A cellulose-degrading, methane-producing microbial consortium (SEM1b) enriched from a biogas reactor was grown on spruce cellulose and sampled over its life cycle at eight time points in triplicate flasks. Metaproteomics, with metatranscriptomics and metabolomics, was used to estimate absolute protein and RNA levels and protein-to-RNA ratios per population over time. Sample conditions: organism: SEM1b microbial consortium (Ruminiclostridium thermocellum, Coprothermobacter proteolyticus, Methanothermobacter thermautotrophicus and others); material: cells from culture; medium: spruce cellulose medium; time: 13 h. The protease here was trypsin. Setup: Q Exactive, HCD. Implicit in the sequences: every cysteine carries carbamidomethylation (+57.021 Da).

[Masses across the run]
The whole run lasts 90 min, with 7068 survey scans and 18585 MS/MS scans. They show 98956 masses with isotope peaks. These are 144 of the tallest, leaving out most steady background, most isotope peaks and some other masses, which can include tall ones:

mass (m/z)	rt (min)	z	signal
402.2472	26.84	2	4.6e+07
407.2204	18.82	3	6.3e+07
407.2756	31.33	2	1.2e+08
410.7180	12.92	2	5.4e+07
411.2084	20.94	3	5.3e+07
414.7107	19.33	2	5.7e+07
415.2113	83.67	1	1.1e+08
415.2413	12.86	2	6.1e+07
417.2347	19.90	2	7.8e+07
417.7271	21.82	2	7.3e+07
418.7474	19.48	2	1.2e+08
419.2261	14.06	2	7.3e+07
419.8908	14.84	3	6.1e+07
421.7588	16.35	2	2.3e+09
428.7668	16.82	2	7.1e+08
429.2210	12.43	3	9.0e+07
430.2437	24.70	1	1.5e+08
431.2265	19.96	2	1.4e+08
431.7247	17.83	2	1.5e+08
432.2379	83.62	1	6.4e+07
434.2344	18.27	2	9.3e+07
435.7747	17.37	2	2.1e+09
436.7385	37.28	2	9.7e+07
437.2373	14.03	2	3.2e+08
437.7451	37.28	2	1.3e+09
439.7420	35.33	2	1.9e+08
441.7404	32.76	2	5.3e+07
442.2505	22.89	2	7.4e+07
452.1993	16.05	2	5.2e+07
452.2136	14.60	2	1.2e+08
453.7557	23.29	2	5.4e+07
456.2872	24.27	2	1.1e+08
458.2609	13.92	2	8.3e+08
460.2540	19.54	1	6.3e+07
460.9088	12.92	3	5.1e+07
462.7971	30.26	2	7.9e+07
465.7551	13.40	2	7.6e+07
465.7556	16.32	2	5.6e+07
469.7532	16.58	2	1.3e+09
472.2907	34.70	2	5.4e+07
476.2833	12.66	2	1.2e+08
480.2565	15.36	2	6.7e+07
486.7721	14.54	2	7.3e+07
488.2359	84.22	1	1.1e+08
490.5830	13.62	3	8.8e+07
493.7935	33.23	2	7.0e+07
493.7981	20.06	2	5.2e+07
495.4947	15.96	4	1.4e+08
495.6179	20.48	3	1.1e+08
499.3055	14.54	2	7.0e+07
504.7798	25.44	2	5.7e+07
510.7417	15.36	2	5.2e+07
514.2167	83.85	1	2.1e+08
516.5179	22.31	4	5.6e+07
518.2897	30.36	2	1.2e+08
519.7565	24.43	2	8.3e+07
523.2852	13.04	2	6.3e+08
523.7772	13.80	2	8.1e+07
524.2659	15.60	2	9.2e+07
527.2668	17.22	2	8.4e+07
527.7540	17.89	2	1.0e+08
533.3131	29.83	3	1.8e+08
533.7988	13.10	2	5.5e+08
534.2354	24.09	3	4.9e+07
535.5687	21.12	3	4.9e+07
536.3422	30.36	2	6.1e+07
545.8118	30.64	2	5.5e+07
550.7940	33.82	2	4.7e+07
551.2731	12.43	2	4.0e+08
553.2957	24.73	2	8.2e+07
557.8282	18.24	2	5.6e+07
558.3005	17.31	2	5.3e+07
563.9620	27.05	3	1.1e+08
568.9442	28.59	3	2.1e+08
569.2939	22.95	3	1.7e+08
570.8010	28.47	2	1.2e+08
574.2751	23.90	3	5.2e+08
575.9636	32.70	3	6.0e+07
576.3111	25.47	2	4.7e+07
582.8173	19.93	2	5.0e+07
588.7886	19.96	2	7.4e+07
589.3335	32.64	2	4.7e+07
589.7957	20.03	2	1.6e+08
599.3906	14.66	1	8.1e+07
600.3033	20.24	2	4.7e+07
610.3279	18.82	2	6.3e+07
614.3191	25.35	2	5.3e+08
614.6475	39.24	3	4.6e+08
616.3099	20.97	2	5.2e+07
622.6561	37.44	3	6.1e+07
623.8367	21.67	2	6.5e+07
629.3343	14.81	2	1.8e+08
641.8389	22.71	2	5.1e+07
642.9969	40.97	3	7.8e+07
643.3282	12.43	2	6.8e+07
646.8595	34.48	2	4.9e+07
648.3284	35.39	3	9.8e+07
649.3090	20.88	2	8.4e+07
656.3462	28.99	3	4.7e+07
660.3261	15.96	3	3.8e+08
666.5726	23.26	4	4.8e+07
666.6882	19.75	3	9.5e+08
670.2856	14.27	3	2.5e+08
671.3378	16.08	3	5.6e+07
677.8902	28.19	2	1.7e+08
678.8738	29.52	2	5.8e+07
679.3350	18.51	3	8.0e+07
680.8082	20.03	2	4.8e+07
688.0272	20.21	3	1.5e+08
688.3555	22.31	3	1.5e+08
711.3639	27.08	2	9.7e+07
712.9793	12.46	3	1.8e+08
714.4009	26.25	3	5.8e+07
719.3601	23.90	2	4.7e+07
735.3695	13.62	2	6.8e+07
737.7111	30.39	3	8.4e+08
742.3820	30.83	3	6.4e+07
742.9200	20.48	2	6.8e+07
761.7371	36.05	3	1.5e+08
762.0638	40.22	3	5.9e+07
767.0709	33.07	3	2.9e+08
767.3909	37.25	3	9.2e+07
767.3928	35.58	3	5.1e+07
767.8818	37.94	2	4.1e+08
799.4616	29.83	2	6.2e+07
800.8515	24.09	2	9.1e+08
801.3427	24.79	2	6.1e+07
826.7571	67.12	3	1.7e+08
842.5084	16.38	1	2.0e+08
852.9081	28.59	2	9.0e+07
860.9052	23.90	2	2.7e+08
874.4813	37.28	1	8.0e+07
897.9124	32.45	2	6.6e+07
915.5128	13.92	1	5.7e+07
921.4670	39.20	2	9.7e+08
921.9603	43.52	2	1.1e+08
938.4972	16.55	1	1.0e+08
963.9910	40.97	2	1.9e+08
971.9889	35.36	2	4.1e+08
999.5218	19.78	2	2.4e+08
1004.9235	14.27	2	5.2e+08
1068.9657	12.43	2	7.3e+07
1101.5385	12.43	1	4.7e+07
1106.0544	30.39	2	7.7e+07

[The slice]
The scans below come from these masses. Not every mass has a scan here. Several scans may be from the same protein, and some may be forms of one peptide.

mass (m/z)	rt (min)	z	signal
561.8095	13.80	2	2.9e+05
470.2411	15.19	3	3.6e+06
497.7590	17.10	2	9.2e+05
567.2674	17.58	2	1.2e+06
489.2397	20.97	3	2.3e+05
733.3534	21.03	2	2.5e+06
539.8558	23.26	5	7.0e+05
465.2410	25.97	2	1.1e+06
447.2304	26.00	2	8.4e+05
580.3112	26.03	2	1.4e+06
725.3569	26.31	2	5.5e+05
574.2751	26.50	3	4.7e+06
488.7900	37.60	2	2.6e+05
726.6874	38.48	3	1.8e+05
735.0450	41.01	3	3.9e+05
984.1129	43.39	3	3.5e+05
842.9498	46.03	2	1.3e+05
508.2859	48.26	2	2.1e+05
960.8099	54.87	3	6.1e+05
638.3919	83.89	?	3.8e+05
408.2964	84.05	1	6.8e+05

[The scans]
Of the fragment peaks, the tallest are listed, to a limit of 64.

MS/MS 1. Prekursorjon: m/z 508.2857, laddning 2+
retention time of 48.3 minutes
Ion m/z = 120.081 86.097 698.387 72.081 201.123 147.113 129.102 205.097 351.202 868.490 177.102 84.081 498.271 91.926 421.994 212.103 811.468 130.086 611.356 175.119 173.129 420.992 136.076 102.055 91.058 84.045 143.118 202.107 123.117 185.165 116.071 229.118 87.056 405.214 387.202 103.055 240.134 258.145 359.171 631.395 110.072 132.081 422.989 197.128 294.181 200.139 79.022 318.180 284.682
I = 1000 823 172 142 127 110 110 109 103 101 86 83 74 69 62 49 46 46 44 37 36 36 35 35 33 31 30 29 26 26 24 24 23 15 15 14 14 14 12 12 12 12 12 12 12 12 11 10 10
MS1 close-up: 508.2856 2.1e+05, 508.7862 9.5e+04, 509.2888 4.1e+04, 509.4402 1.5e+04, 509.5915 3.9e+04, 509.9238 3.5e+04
Fragment assignments:
147.113 y1 +K
294.181 y2 +F
351.202 y3 +G
498.271 y4 +F
611.356 y5 +L
698.387 y6 +S
811.468 y7 +I
868.490 y8 +G
205.097 b2 +FG
318.180 b3 +I
405.214 b4 +S
129.102 y1-H2O
130.086 y1-NH3
387.202 b4-H2O
177.102 a2
173.129 internal-IS-CO
201.123 internal-IS
240.134 internal-GIS-H2O
258.145 internal-GIS
84.081 immonium K-NH3
86.097 immonium L/I
120.081 immonium F
Peptide matches:
  FGISLFGFK (0.99)
From: Cell division protein DivIVA (Cst_c09300, L7VQS8, Thermoclostridium stercorarium)

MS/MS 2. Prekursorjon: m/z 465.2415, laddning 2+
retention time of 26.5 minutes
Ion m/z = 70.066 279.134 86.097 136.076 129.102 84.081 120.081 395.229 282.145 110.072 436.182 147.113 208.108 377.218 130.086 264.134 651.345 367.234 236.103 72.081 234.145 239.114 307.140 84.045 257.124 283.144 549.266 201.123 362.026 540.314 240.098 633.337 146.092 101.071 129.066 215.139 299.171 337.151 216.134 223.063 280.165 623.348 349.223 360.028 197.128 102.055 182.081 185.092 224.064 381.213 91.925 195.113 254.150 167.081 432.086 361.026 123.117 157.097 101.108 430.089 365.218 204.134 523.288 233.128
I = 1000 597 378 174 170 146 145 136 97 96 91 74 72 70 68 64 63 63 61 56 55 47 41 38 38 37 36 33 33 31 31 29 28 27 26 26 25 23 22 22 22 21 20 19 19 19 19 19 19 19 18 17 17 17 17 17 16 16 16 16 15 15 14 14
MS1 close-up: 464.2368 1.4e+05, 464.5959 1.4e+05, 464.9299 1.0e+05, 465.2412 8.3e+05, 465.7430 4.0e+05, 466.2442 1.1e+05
Fragment assignments:
182.081 y1 +Y
279.134 y2 +P
257.124 b2 +QQ
651.345 b6
239.114 b2-H2O
240.098 b2-NH3
337.151 b3-NH3
633.337 b6-H2O
101.071 a1
623.348 a6
157.097 internal-PS-CO
167.081 internal-PS-H2O
185.092 internal-PS
195.113 internal-PP
201.123 internal-SL
264.134 internal-PPS-H2O
282.145 internal-PPS
395.229 internal-PPSL
70.066 immonium P
84.045 immonium Q-NH3
86.097 immonium L/I
136.076 immonium Y
Peptide matches:
  QQPPSLPY (0.85)
From: Hypothetical integral membrane protein (COPRO5265_1483, B5Y661, Coprothermobacter proteolyticus)

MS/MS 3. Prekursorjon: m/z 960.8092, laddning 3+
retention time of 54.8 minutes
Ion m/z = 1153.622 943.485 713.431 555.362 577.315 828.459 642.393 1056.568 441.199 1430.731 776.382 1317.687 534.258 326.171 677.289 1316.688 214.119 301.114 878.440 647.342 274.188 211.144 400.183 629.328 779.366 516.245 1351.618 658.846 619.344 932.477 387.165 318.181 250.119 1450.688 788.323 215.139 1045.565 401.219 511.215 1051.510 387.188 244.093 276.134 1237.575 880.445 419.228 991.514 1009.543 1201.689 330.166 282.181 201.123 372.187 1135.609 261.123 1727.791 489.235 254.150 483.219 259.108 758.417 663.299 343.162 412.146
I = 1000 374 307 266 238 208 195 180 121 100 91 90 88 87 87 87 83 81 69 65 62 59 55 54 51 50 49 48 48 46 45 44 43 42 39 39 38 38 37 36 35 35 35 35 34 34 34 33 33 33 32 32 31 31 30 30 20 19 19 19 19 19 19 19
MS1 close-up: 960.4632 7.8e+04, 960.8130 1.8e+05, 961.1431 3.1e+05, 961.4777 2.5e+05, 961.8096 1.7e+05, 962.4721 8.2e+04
Fragment assignments:
274.188 y2 +VR
555.362 y5 +PAI
642.393 y6 +S
713.431 y7 +A
828.459 y8 +D
943.485 y9 +D
1056.568 y10 +L
1153.622 y11 +P
577.315 y11(2+)
1316.688 y12 +Y
658.846 y12(2+)
1430.731 y13 +N
318.181 b3 +FGI
419.228 b4 +T
534.258 b5 +D
647.342 b6 +I
776.382 b7 +E
1051.510 b9 +FQ
1237.575 b11 +GE
1351.618 b12 +N
1450.688 b13 +V
1727.791 b15 +NY
1135.609 y11-H2O
878.440 y16-NH3(2+)
401.219 b4-H2O
516.245 b5-H2O
629.328 b6-H2O
619.344 a6
211.144 internal-PL
214.119 internal-NV
215.139 internal-IT
244.093 internal-EN
261.123 internal-YP
276.134 internal-FQ
282.181 internal-PAI
301.114 internal-GEN
326.171 internal-PLD
330.166 internal-ITD
343.162 internal-ENV
387.188 internal-GITD
400.183 internal-GENV
441.199 internal-PLDD
489.235 internal-YPLD
1317.687 y12 isotope
Peptide matches:
  FGITDIEFQGENVNYPLDDASPAIVR (0.99)
From: Hydrogenase (COPRO5265_0181, B5Y704, Coprothermobacter proteolyticus)

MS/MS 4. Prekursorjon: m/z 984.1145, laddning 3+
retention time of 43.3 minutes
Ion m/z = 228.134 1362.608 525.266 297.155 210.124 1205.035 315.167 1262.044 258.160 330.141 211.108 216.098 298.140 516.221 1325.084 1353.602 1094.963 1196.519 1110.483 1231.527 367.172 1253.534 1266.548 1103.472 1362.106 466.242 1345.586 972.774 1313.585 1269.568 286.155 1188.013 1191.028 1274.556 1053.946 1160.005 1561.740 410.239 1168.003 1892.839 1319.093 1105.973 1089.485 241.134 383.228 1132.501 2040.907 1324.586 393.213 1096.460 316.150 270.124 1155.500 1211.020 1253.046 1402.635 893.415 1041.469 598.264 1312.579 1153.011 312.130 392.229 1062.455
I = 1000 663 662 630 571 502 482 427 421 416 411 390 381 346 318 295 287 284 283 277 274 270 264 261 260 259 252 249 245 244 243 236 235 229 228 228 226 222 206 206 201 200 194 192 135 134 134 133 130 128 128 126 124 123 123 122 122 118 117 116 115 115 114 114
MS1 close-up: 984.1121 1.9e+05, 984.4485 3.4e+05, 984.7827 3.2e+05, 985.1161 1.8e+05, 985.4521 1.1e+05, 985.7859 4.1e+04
Fragment assignments: nothing assigned
Peptide matches: no confident match

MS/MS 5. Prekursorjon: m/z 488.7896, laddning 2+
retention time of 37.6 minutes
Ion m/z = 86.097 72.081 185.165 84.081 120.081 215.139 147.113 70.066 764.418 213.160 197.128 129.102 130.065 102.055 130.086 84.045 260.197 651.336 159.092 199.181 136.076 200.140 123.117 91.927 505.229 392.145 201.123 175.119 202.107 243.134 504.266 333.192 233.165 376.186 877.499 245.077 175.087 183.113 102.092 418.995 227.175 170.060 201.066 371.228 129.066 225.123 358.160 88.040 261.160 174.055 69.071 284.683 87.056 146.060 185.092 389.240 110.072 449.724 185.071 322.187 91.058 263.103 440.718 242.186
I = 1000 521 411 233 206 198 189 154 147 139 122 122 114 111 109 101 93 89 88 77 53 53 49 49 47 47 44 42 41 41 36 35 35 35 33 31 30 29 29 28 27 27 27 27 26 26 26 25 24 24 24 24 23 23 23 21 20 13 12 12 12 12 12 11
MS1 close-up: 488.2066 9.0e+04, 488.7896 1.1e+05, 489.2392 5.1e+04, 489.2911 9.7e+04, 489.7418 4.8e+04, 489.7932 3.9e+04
Fragment assignments:
147.113 y1 +K
260.197 y2 +L
389.240 y3 +E
504.266 y4 +D
651.336 y5 +F
764.418 y6 +L
877.499 y7 +L
213.160 b2 +VL
129.102 y1-H2O
130.086 y1-NH3
242.186 y2-H2O
371.228 y3-H2O
185.165 a2
199.181 internal-LL-CO
215.139 internal-EL-CO
225.123 internal-EL-H2O
227.175 internal-LL
233.165 internal-LF-CO
243.134 internal-EL
245.077 internal-DE
261.160 internal-LF
263.103 internal-FD
358.160 internal-DEL
376.186 internal-LFD
392.145 internal-FDE
505.229 internal-LFDE
72.081 immonium V
84.045 immonium E-H2O
84.081 immonium K-NH3
86.097 immonium L/I
88.040 immonium D
102.055 immonium E
120.081 immonium F
Peptide matches:
  VLLFDELK (0.99)
From: Uncharacterized protein (Cthe_0411, A3DCH0, Acetivibrio thermocellus)

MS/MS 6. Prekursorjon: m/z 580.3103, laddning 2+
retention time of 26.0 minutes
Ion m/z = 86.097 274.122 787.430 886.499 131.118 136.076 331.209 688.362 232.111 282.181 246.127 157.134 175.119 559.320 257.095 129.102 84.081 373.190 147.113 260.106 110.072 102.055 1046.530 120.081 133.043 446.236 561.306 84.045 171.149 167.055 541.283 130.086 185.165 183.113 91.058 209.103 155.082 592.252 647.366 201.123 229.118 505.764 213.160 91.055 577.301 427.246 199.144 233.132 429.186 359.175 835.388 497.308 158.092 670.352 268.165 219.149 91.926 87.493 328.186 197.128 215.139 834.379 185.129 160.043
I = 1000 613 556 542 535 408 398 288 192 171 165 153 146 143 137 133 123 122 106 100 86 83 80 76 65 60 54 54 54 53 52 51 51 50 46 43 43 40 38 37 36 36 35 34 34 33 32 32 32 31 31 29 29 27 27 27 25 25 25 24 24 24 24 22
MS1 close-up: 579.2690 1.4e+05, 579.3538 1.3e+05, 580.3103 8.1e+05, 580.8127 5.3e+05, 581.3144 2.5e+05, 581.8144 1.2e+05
Fragment assignments: nothing assigned
Peptide matches: unassigned

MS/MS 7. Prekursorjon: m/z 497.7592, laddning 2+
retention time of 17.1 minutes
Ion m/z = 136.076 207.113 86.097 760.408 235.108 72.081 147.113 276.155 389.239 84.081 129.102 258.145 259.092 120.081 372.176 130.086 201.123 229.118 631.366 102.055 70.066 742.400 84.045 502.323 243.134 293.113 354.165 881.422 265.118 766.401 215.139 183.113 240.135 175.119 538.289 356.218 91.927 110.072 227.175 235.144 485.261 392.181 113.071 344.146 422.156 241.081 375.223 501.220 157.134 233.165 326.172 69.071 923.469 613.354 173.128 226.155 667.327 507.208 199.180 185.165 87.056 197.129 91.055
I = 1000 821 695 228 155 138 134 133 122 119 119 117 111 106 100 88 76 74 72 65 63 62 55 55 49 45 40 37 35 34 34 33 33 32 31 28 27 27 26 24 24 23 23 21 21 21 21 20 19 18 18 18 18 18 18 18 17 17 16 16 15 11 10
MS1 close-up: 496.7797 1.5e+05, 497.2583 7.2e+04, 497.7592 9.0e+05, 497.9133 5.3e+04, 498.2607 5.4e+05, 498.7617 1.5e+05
Fragment assignments:
147.113 y1 +K
276.155 y2 +E
389.239 y3 +L
502.323 y4 +I
631.366 y5 +E
760.408 y6 +E
923.469 y7 +Y
235.108 b2 +AY
129.102 y1-H2O
130.086 y1-NH3
258.145 y2-H2O
613.354 y5-H2O
742.400 y6-H2O
207.113 a2
199.180 internal-IL-CO
215.139 internal-EI-CO
227.175 internal-IL
241.081 internal-EE-H2O
243.134 internal-EI
259.092 internal-EE
265.118 internal-YE-CO
293.113 internal-YE
354.165 internal-EEI-H2O
356.218 internal-EIL
372.176 internal-EEI
422.156 internal-YEE
485.261 internal-EEIL
84.045 immonium E-H2O
84.081 immonium K-NH3
86.097 immonium L/I
102.055 immonium E
136.076 immonium Y
Peptide matches:
  AYEEILEK (0.99)
From: SEC-C motif domain protein (Cst_c25300, L7VRS3, Thermoclostridium stercorarium)

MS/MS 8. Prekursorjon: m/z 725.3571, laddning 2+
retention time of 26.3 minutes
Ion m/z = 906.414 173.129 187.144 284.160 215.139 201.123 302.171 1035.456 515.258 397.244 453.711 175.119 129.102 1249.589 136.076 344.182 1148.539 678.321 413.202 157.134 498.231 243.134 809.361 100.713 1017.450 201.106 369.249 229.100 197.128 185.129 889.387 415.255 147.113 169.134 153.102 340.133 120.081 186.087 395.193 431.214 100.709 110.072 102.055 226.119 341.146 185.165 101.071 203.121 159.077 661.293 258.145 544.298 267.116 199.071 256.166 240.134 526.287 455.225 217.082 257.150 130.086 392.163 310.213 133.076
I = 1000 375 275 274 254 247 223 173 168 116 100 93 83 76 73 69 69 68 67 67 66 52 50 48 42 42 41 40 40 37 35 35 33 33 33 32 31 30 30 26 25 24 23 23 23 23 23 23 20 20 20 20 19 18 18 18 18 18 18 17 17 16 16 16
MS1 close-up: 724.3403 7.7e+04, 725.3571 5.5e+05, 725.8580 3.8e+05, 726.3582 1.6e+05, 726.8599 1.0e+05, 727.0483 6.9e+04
Fragment assignments:
175.119 y1 +R
678.321 y5
809.361 y6 +M
906.414 y7 +P
453.711 y7(2+)
1035.456 y8 +E
1148.539 y9 +L
1249.589 y10 +T
201.123 b2 +SI
302.171 b3 +T
415.255 b4 +L
544.298 b5 +E
661.293 y5-NH3
889.387 y7-NH3
1017.450 y8-H2O
284.160 b3-H2O
397.244 b4-H2O
526.287 b5-H2O
173.129 a2
187.144 internal-IT-CO
197.128 internal-IT-H2O
201.106 internal-PM-CO
215.139 internal-IT
229.100 internal-PM
243.134 internal-LE
344.182 internal-TLE
102.055 immonium E
136.076 immonium Y
Peptide matches:
  SITLEPMNPYER (0.99)
From: RNA-binding protein KhpB (jag, L7VW09, Thermoclostridium stercorarium)

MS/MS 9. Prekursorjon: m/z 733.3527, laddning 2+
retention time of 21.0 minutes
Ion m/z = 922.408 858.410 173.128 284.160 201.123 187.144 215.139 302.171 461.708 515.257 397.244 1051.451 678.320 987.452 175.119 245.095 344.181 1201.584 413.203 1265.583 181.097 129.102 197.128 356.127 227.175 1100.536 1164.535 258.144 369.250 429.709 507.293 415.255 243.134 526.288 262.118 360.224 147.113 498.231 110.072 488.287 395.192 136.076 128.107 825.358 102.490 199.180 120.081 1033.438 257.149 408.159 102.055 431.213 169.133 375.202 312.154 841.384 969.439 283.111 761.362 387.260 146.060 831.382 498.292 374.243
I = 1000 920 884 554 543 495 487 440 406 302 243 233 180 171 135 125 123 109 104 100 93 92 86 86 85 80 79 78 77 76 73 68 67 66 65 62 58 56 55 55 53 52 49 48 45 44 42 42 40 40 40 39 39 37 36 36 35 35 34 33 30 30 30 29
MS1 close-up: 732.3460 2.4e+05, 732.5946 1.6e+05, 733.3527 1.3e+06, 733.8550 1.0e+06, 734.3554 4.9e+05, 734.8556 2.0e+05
Compared with scan 8, the neutral mass is about 15.99 Da heavier. Recurring here: scan 8's b2, b3, b4, y1 and y5. Moved by the same mass, divided by the ion's charge: scan 8's y6 to 825.358, y7 to 922.408, y7(2+) to 461.708, y8 to 1051.451, y9 to 1164.535.
Fragment assignments:
175.119 y1 +R
678.320 y5
825.358 y6 +M(ox)
922.408 y7 +P
461.708 y7(2+)
1051.451 y8 +E
1164.535 y9 +L
1265.583 y10 +T
201.123 b2 +SI
302.171 b3 +T
415.255 b4 +L
761.362 y6-CH4SO
858.410 y7-CH4SO
429.709 y7-CH4SO(2+)
987.452 y8-CH4SO
1033.438 y8-H2O
1100.536 y9-CH4SO
1201.584 y10-CH4SO
284.160 b3-H2O
397.244 b4-H2O
526.288 b5-H2O
173.128 a2
387.260 a4
187.144 internal-IT-CO
197.128 internal-IT-H2O
215.139 internal-IT
243.134 internal-LE
245.095 internal-PM(ox)
344.181 internal-TLE
102.055 immonium E
136.076 immonium Y
Peptide matches:
  SITLEPM(ox)NPYER (0.99)
From: RNA-binding protein KhpB (jag, L7VW09, Thermoclostridium stercorarium)

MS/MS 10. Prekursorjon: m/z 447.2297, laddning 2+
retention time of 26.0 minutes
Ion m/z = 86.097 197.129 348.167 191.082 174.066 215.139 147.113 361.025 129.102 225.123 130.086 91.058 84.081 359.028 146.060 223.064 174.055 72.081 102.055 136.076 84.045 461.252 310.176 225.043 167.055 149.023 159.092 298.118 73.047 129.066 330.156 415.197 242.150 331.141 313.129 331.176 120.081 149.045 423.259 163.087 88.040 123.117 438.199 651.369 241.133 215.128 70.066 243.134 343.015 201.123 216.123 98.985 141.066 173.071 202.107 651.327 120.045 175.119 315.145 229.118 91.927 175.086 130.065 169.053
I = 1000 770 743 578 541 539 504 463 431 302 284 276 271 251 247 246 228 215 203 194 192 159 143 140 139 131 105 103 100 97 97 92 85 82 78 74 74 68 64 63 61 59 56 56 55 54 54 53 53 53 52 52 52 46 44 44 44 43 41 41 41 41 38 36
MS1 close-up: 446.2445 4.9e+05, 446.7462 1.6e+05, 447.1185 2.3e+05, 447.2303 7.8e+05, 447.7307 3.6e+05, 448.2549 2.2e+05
Fragment assignments: nothing assigned
Peptide matches: no reliable match

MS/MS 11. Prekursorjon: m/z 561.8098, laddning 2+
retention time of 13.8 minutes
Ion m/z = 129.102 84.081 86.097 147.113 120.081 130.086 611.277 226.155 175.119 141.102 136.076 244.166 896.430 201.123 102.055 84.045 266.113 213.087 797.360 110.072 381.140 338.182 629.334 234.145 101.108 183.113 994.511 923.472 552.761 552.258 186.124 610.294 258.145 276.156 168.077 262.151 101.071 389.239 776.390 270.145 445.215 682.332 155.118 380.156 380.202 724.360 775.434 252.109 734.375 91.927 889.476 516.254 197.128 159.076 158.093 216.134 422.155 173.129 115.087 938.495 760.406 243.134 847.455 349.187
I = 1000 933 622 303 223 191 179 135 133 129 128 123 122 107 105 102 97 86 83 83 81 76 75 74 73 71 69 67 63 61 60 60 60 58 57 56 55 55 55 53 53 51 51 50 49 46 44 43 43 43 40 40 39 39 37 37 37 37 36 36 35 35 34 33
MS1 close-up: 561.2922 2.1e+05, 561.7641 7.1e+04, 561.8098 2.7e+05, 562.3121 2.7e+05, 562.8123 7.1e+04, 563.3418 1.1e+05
Relative to scan 7, the neutral mass is about 128.10 Da heavier. Recurring here: that scan's y1, y2, y3, y6 and y7.
Fragment assignments:
147.113 y1 +K
276.156 y2 +E
389.239 y3 +L
760.406 y6 +EEI
923.472 y7 +Y
994.511 y8 +A
734.375 b6
847.455 b7 +L
129.102 y1-H2O
130.086 y1-NH3
258.145 y2-H2O
183.113 b2-NH3
101.108 a1
422.155 internal-YEE
84.045 immonium E-H2O
84.081 immonium K-NH3
86.097 immonium L/I
102.055 immonium E
136.076 immonium Y
Peptide matches:
  KAYEEILEK (0.90)
From: SEC-C motif domain protein (Cst_c25300, L7VRS3, Thermoclostridium stercorarium)

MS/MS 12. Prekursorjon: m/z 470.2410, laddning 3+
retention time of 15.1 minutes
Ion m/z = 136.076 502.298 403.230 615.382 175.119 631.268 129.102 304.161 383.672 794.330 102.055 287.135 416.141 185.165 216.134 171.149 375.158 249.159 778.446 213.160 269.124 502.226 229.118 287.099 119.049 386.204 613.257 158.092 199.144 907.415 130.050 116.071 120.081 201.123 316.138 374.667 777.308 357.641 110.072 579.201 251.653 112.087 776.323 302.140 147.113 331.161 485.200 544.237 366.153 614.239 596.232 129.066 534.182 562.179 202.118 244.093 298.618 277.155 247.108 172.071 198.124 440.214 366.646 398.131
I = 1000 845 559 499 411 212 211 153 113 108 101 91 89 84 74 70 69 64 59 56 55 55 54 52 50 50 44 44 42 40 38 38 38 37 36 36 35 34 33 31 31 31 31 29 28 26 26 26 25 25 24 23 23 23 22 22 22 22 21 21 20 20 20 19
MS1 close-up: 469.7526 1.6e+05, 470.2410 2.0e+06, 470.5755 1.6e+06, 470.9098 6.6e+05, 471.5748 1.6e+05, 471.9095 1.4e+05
Fragment assignments: nothing assigned
Peptide matches: no peptide assigned

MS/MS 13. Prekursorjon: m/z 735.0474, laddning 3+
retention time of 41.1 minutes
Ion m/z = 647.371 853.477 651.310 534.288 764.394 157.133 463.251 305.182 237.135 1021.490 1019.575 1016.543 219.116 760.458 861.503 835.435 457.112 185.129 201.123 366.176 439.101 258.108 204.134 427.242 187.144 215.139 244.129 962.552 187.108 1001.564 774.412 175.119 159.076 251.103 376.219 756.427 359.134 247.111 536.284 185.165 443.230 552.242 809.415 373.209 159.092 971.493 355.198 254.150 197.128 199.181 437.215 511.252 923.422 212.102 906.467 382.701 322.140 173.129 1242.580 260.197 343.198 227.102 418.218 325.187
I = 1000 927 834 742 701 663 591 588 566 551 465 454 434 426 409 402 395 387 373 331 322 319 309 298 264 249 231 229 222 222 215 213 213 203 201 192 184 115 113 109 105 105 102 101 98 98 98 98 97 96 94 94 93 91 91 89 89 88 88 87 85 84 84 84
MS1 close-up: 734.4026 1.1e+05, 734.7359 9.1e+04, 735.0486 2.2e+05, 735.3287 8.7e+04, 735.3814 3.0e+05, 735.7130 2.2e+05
Fragment assignments:
204.134 y2 +GK
305.182 y3 +T
376.219 y4 +A
463.251 y5 +S
534.288 y6 +A
647.371 y7 +L
760.458 y8 +I
861.503 y9 +T
962.552 y10 +T
1019.575 y11 +G
237.135 b2 +VH
366.176 b3 +E
212.102 b4(2+) +G
536.284 b5 +I
651.310 b6 +D
764.394 b7 +I
382.701 b7(2+)
835.435 b8 +A
418.218 b8(2+)
906.467 b9 +A
1021.490 b10 +D
511.252 b10(2+)
187.108 y2-NH3
1001.564 y11-H2O
157.133 internal-IA-CO
159.076 internal-GT
185.129 internal-IA
187.144 internal-TI-CO
197.128 internal-TI-H2O
215.139 internal-TI
258.108 internal-AAD
322.140 internal-YGT
343.198 internal-LASA
373.209 internal-GTTI
437.215 internal-HEGI
Peptide matches:
  VHEGIDIAADYGTTILASATGK (0.99)
From: Peptidase M23 (Cthe_1757, A3DG99, Acetivibrio thermocellus)

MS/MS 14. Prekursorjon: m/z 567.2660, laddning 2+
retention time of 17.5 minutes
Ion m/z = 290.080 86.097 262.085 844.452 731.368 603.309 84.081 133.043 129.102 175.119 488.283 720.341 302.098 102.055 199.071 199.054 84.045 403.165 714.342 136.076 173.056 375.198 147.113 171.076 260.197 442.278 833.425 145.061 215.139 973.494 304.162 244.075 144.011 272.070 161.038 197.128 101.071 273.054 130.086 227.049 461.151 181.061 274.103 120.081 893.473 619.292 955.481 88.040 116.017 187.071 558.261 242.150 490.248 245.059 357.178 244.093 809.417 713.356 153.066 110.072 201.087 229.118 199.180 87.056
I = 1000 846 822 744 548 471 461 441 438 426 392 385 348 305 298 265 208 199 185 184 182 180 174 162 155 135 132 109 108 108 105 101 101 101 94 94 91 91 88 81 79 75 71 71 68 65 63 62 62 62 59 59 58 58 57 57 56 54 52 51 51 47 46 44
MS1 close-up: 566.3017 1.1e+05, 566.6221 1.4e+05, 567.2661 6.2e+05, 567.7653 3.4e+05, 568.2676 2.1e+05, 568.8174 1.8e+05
Fragment assignments:
175.119 y1 +R
304.162 y2 +E
375.198 y3 +A
488.283 y4 +L
603.309 y5 +D
731.368 y6 +Q
844.452 y7 +L
973.494 y8 +E
290.080 b2 +CE
403.165 b3 +L
713.356 y6-H2O
714.342 y6-NH3
357.178 y6-H2O(2+)
955.481 y8-H2O
272.070 b2-H2O
133.043 a1
262.085 a2
558.261 parent-H2O(2+)
201.087 internal-AE
229.118 internal-DL
242.150 internal-LQ
244.093 internal-QD
84.045 immonium E-H2O
86.097 immonium L/I
88.040 immonium D
101.071 immonium Q
102.055 immonium E
Peptide matches:
  CELQDLAER (0.99)
From: Hydrogenase (COPRO5265_0181, B5Y704, Coprothermobacter proteolyticus)

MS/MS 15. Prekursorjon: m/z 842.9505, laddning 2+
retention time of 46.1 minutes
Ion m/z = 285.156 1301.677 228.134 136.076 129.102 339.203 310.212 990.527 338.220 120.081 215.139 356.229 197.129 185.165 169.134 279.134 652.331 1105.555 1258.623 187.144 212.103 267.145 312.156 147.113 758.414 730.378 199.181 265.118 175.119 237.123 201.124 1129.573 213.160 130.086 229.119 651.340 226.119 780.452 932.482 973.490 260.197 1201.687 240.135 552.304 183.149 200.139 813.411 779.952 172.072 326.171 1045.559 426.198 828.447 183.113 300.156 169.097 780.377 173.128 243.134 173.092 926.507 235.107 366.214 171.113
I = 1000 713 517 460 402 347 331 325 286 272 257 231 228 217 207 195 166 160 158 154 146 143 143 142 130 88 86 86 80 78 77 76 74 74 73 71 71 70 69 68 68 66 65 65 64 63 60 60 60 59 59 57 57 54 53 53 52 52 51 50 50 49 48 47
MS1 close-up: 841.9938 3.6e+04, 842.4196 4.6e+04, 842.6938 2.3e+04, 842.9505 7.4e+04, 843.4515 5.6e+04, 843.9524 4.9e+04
Fragment assignments:
147.113 y1 +K
652.331 y5
990.527 y8 +PLQ
1105.555 y9 +D
1301.677 y11 +PV
651.340 y11(2+)
228.134 b2 +LN
285.156 b3 +G
129.102 y1-H2O
130.086 y1-NH3
973.490 y8-NH3
267.145 b3-H2O
366.214 b4-H2O
200.139 a2
169.134 internal-VP-CO
172.072 internal-NG
197.129 internal-VP
201.124 internal-LD-CO
229.119 internal-LD
312.156 internal-PVD
326.171 internal-DPL
339.203 internal-PLQ
730.378 internal-PLQYLD
136.076 immonium Y
Peptide matches:
  LNGVPVDPLQYLDNK (0.98)
From: Peptidase M23 (Cthe_1757, A3DG99, Acetivibrio thermocellus)

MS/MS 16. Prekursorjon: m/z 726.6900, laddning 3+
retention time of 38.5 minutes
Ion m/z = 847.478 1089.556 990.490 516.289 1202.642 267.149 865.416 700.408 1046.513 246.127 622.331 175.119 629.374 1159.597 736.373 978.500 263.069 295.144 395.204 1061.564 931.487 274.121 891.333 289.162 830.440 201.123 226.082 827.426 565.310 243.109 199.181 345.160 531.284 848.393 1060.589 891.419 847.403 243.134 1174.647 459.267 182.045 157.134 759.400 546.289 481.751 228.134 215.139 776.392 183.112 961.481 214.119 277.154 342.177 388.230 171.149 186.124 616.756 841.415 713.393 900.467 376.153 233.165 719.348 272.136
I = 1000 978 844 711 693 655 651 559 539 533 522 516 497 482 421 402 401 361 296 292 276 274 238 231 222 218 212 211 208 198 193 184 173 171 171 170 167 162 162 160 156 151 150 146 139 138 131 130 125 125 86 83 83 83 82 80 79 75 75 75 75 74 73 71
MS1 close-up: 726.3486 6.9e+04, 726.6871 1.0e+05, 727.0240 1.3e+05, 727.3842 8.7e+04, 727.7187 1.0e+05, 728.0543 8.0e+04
Fragment assignments:
175.119 y1 +R
289.162 y2 +N
388.230 y3 +V
459.267 y4 +A
516.289 y5 +G
629.374 y6 +I
700.408 y7 +A
847.478 y8 +F
1060.589 y10 +NV
274.121 b2 +CI
345.160 b3 +A
891.333 b7
272.136 y2-NH3
246.127 a2
228.134 internal-GAV
342.177 internal-VQN
Peptide matches:
  CIAECQEVQNVFAIGAVNR (0.99)
From: Hydrogenase (COPRO5265_0181, B5Y704, Coprothermobacter proteolyticus)

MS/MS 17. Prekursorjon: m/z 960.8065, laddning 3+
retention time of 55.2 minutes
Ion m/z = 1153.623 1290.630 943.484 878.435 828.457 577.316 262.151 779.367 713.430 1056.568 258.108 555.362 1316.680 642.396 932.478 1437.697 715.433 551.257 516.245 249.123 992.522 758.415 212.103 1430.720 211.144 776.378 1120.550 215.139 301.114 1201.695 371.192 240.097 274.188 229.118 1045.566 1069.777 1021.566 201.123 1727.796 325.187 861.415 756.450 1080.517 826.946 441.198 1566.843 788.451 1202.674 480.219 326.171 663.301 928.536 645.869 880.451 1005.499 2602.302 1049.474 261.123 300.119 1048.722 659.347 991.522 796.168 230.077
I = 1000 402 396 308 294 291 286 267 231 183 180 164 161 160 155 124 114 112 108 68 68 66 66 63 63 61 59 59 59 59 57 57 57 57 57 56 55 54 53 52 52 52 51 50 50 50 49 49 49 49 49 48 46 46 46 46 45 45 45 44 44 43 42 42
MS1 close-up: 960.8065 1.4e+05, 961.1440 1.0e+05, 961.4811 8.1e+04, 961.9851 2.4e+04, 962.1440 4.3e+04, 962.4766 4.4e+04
Same precursor as scan 3 and at about the same time. The peaks in common include that scan's y7, y8, y9, y10, y11, y11(2+), y12 and y13.
Fragment assignments:
274.188 y2 +VR
555.362 y5 +PAI
642.396 y6 +S
713.430 y7 +A
828.457 y8 +D
943.484 y9 +D
1056.568 y10 +L
1153.623 y11 +P
577.316 y11(2+)
1316.680 y12 +Y
1430.720 y13 +N
776.378 b7
1727.796 b15
878.435 y16-NH3(2+)
516.245 b5-H2O
201.123 internal-DI-CO
211.144 internal-PL
215.139 internal-IT
229.118 internal-DI
261.123 internal-YP
301.114 internal-GEN
326.171 internal-PLD
441.198 internal-PLDD
Peptide matches:
  FGITDIEFQGENVNYPLDDASPAIVR (0.90)
From: Hydrogenase (COPRO5265_0181, B5Y704, Coprothermobacter proteolyticus)

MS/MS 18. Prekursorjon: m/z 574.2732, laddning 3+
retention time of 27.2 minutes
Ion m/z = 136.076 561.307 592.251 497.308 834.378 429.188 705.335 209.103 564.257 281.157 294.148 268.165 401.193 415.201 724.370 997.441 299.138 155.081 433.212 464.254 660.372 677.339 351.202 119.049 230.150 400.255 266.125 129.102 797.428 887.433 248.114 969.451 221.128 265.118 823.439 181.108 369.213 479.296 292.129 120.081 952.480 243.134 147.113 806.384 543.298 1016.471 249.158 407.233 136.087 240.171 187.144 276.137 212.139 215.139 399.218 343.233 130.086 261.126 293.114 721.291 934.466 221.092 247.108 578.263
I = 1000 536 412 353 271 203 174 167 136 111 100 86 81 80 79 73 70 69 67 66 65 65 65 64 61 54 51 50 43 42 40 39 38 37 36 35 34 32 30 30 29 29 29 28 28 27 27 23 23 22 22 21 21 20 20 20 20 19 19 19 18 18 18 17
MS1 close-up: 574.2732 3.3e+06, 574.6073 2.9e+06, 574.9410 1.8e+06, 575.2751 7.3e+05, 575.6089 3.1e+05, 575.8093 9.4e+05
Fragment assignments: nothing assigned
Peptide matches: none found

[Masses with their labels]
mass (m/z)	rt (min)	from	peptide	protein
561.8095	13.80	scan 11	KAYEEILEK	SEC-C motif domain protein (L7VRS3)
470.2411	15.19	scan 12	unassigned	-
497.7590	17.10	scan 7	AYEEILEK	SEC-C motif domain protein (L7VRS3)
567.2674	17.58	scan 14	CELQDLAER	Hydrogenase (B5Y704)
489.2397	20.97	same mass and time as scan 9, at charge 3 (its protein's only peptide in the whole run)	SITLEPM(ox)NPYER	jag (rests on one peptide)
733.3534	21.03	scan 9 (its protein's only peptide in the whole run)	SITLEPM(ox)NPYER	jag (rests on one peptide)
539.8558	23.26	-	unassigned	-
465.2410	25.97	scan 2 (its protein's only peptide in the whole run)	QQPPSLPY	Hypothetical integral membrane protein (B5Y661) (rests on one peptide)
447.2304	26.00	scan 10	unassigned	-
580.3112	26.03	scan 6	unassigned	-
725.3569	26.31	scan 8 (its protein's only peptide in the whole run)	SITLEPMNPYER	jag (rests on one peptide)
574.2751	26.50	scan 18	unassigned	-
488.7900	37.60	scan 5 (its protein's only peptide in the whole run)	VLLFDELK	Uncharacterized protein (A3DCH0) (rests on one peptide)
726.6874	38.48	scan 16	CIAECQEVQNVFAIGAVNR	Hydrogenase (B5Y704)
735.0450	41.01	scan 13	VHEGIDIAADYGTTILASATGK	Peptidase M23 (A3DG99)
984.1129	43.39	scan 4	unassigned	-
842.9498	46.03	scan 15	LNGVPVDPLQYLDNK	Peptidase M23 (A3DG99)
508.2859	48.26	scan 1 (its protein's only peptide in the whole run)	FGISLFGFK	Cell division protein DivIVA (L7VQS8) (rests on one peptide)
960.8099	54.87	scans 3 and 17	FGITDIEFQGENVNYPLDDASPAIVR	Hydrogenase (B5Y704)
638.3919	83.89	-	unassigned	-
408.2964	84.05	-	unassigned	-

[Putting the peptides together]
- Scans 3, 14, 16 and 17: 3 peptides of Hydrogenase (COPRO5265_0181, B5Y704, Coprothermobacter proteolyticus). These scans cover residues 109-143 and 154-172 of its 581 residues.
- Scans 7 and 11: 2 peptides of SEC-C motif domain protein (Cst_c25300, L7VRS3, Thermoclostridium stercorarium). These scans cover residues 33-41 of its 168 residues.
- Scans 13 and 15: 2 peptides of Peptidase M23 (Cthe_1757, A3DG99, Acetivibrio thermocellus). These scans cover residues 208-229 and 295-309 of its 309 residues.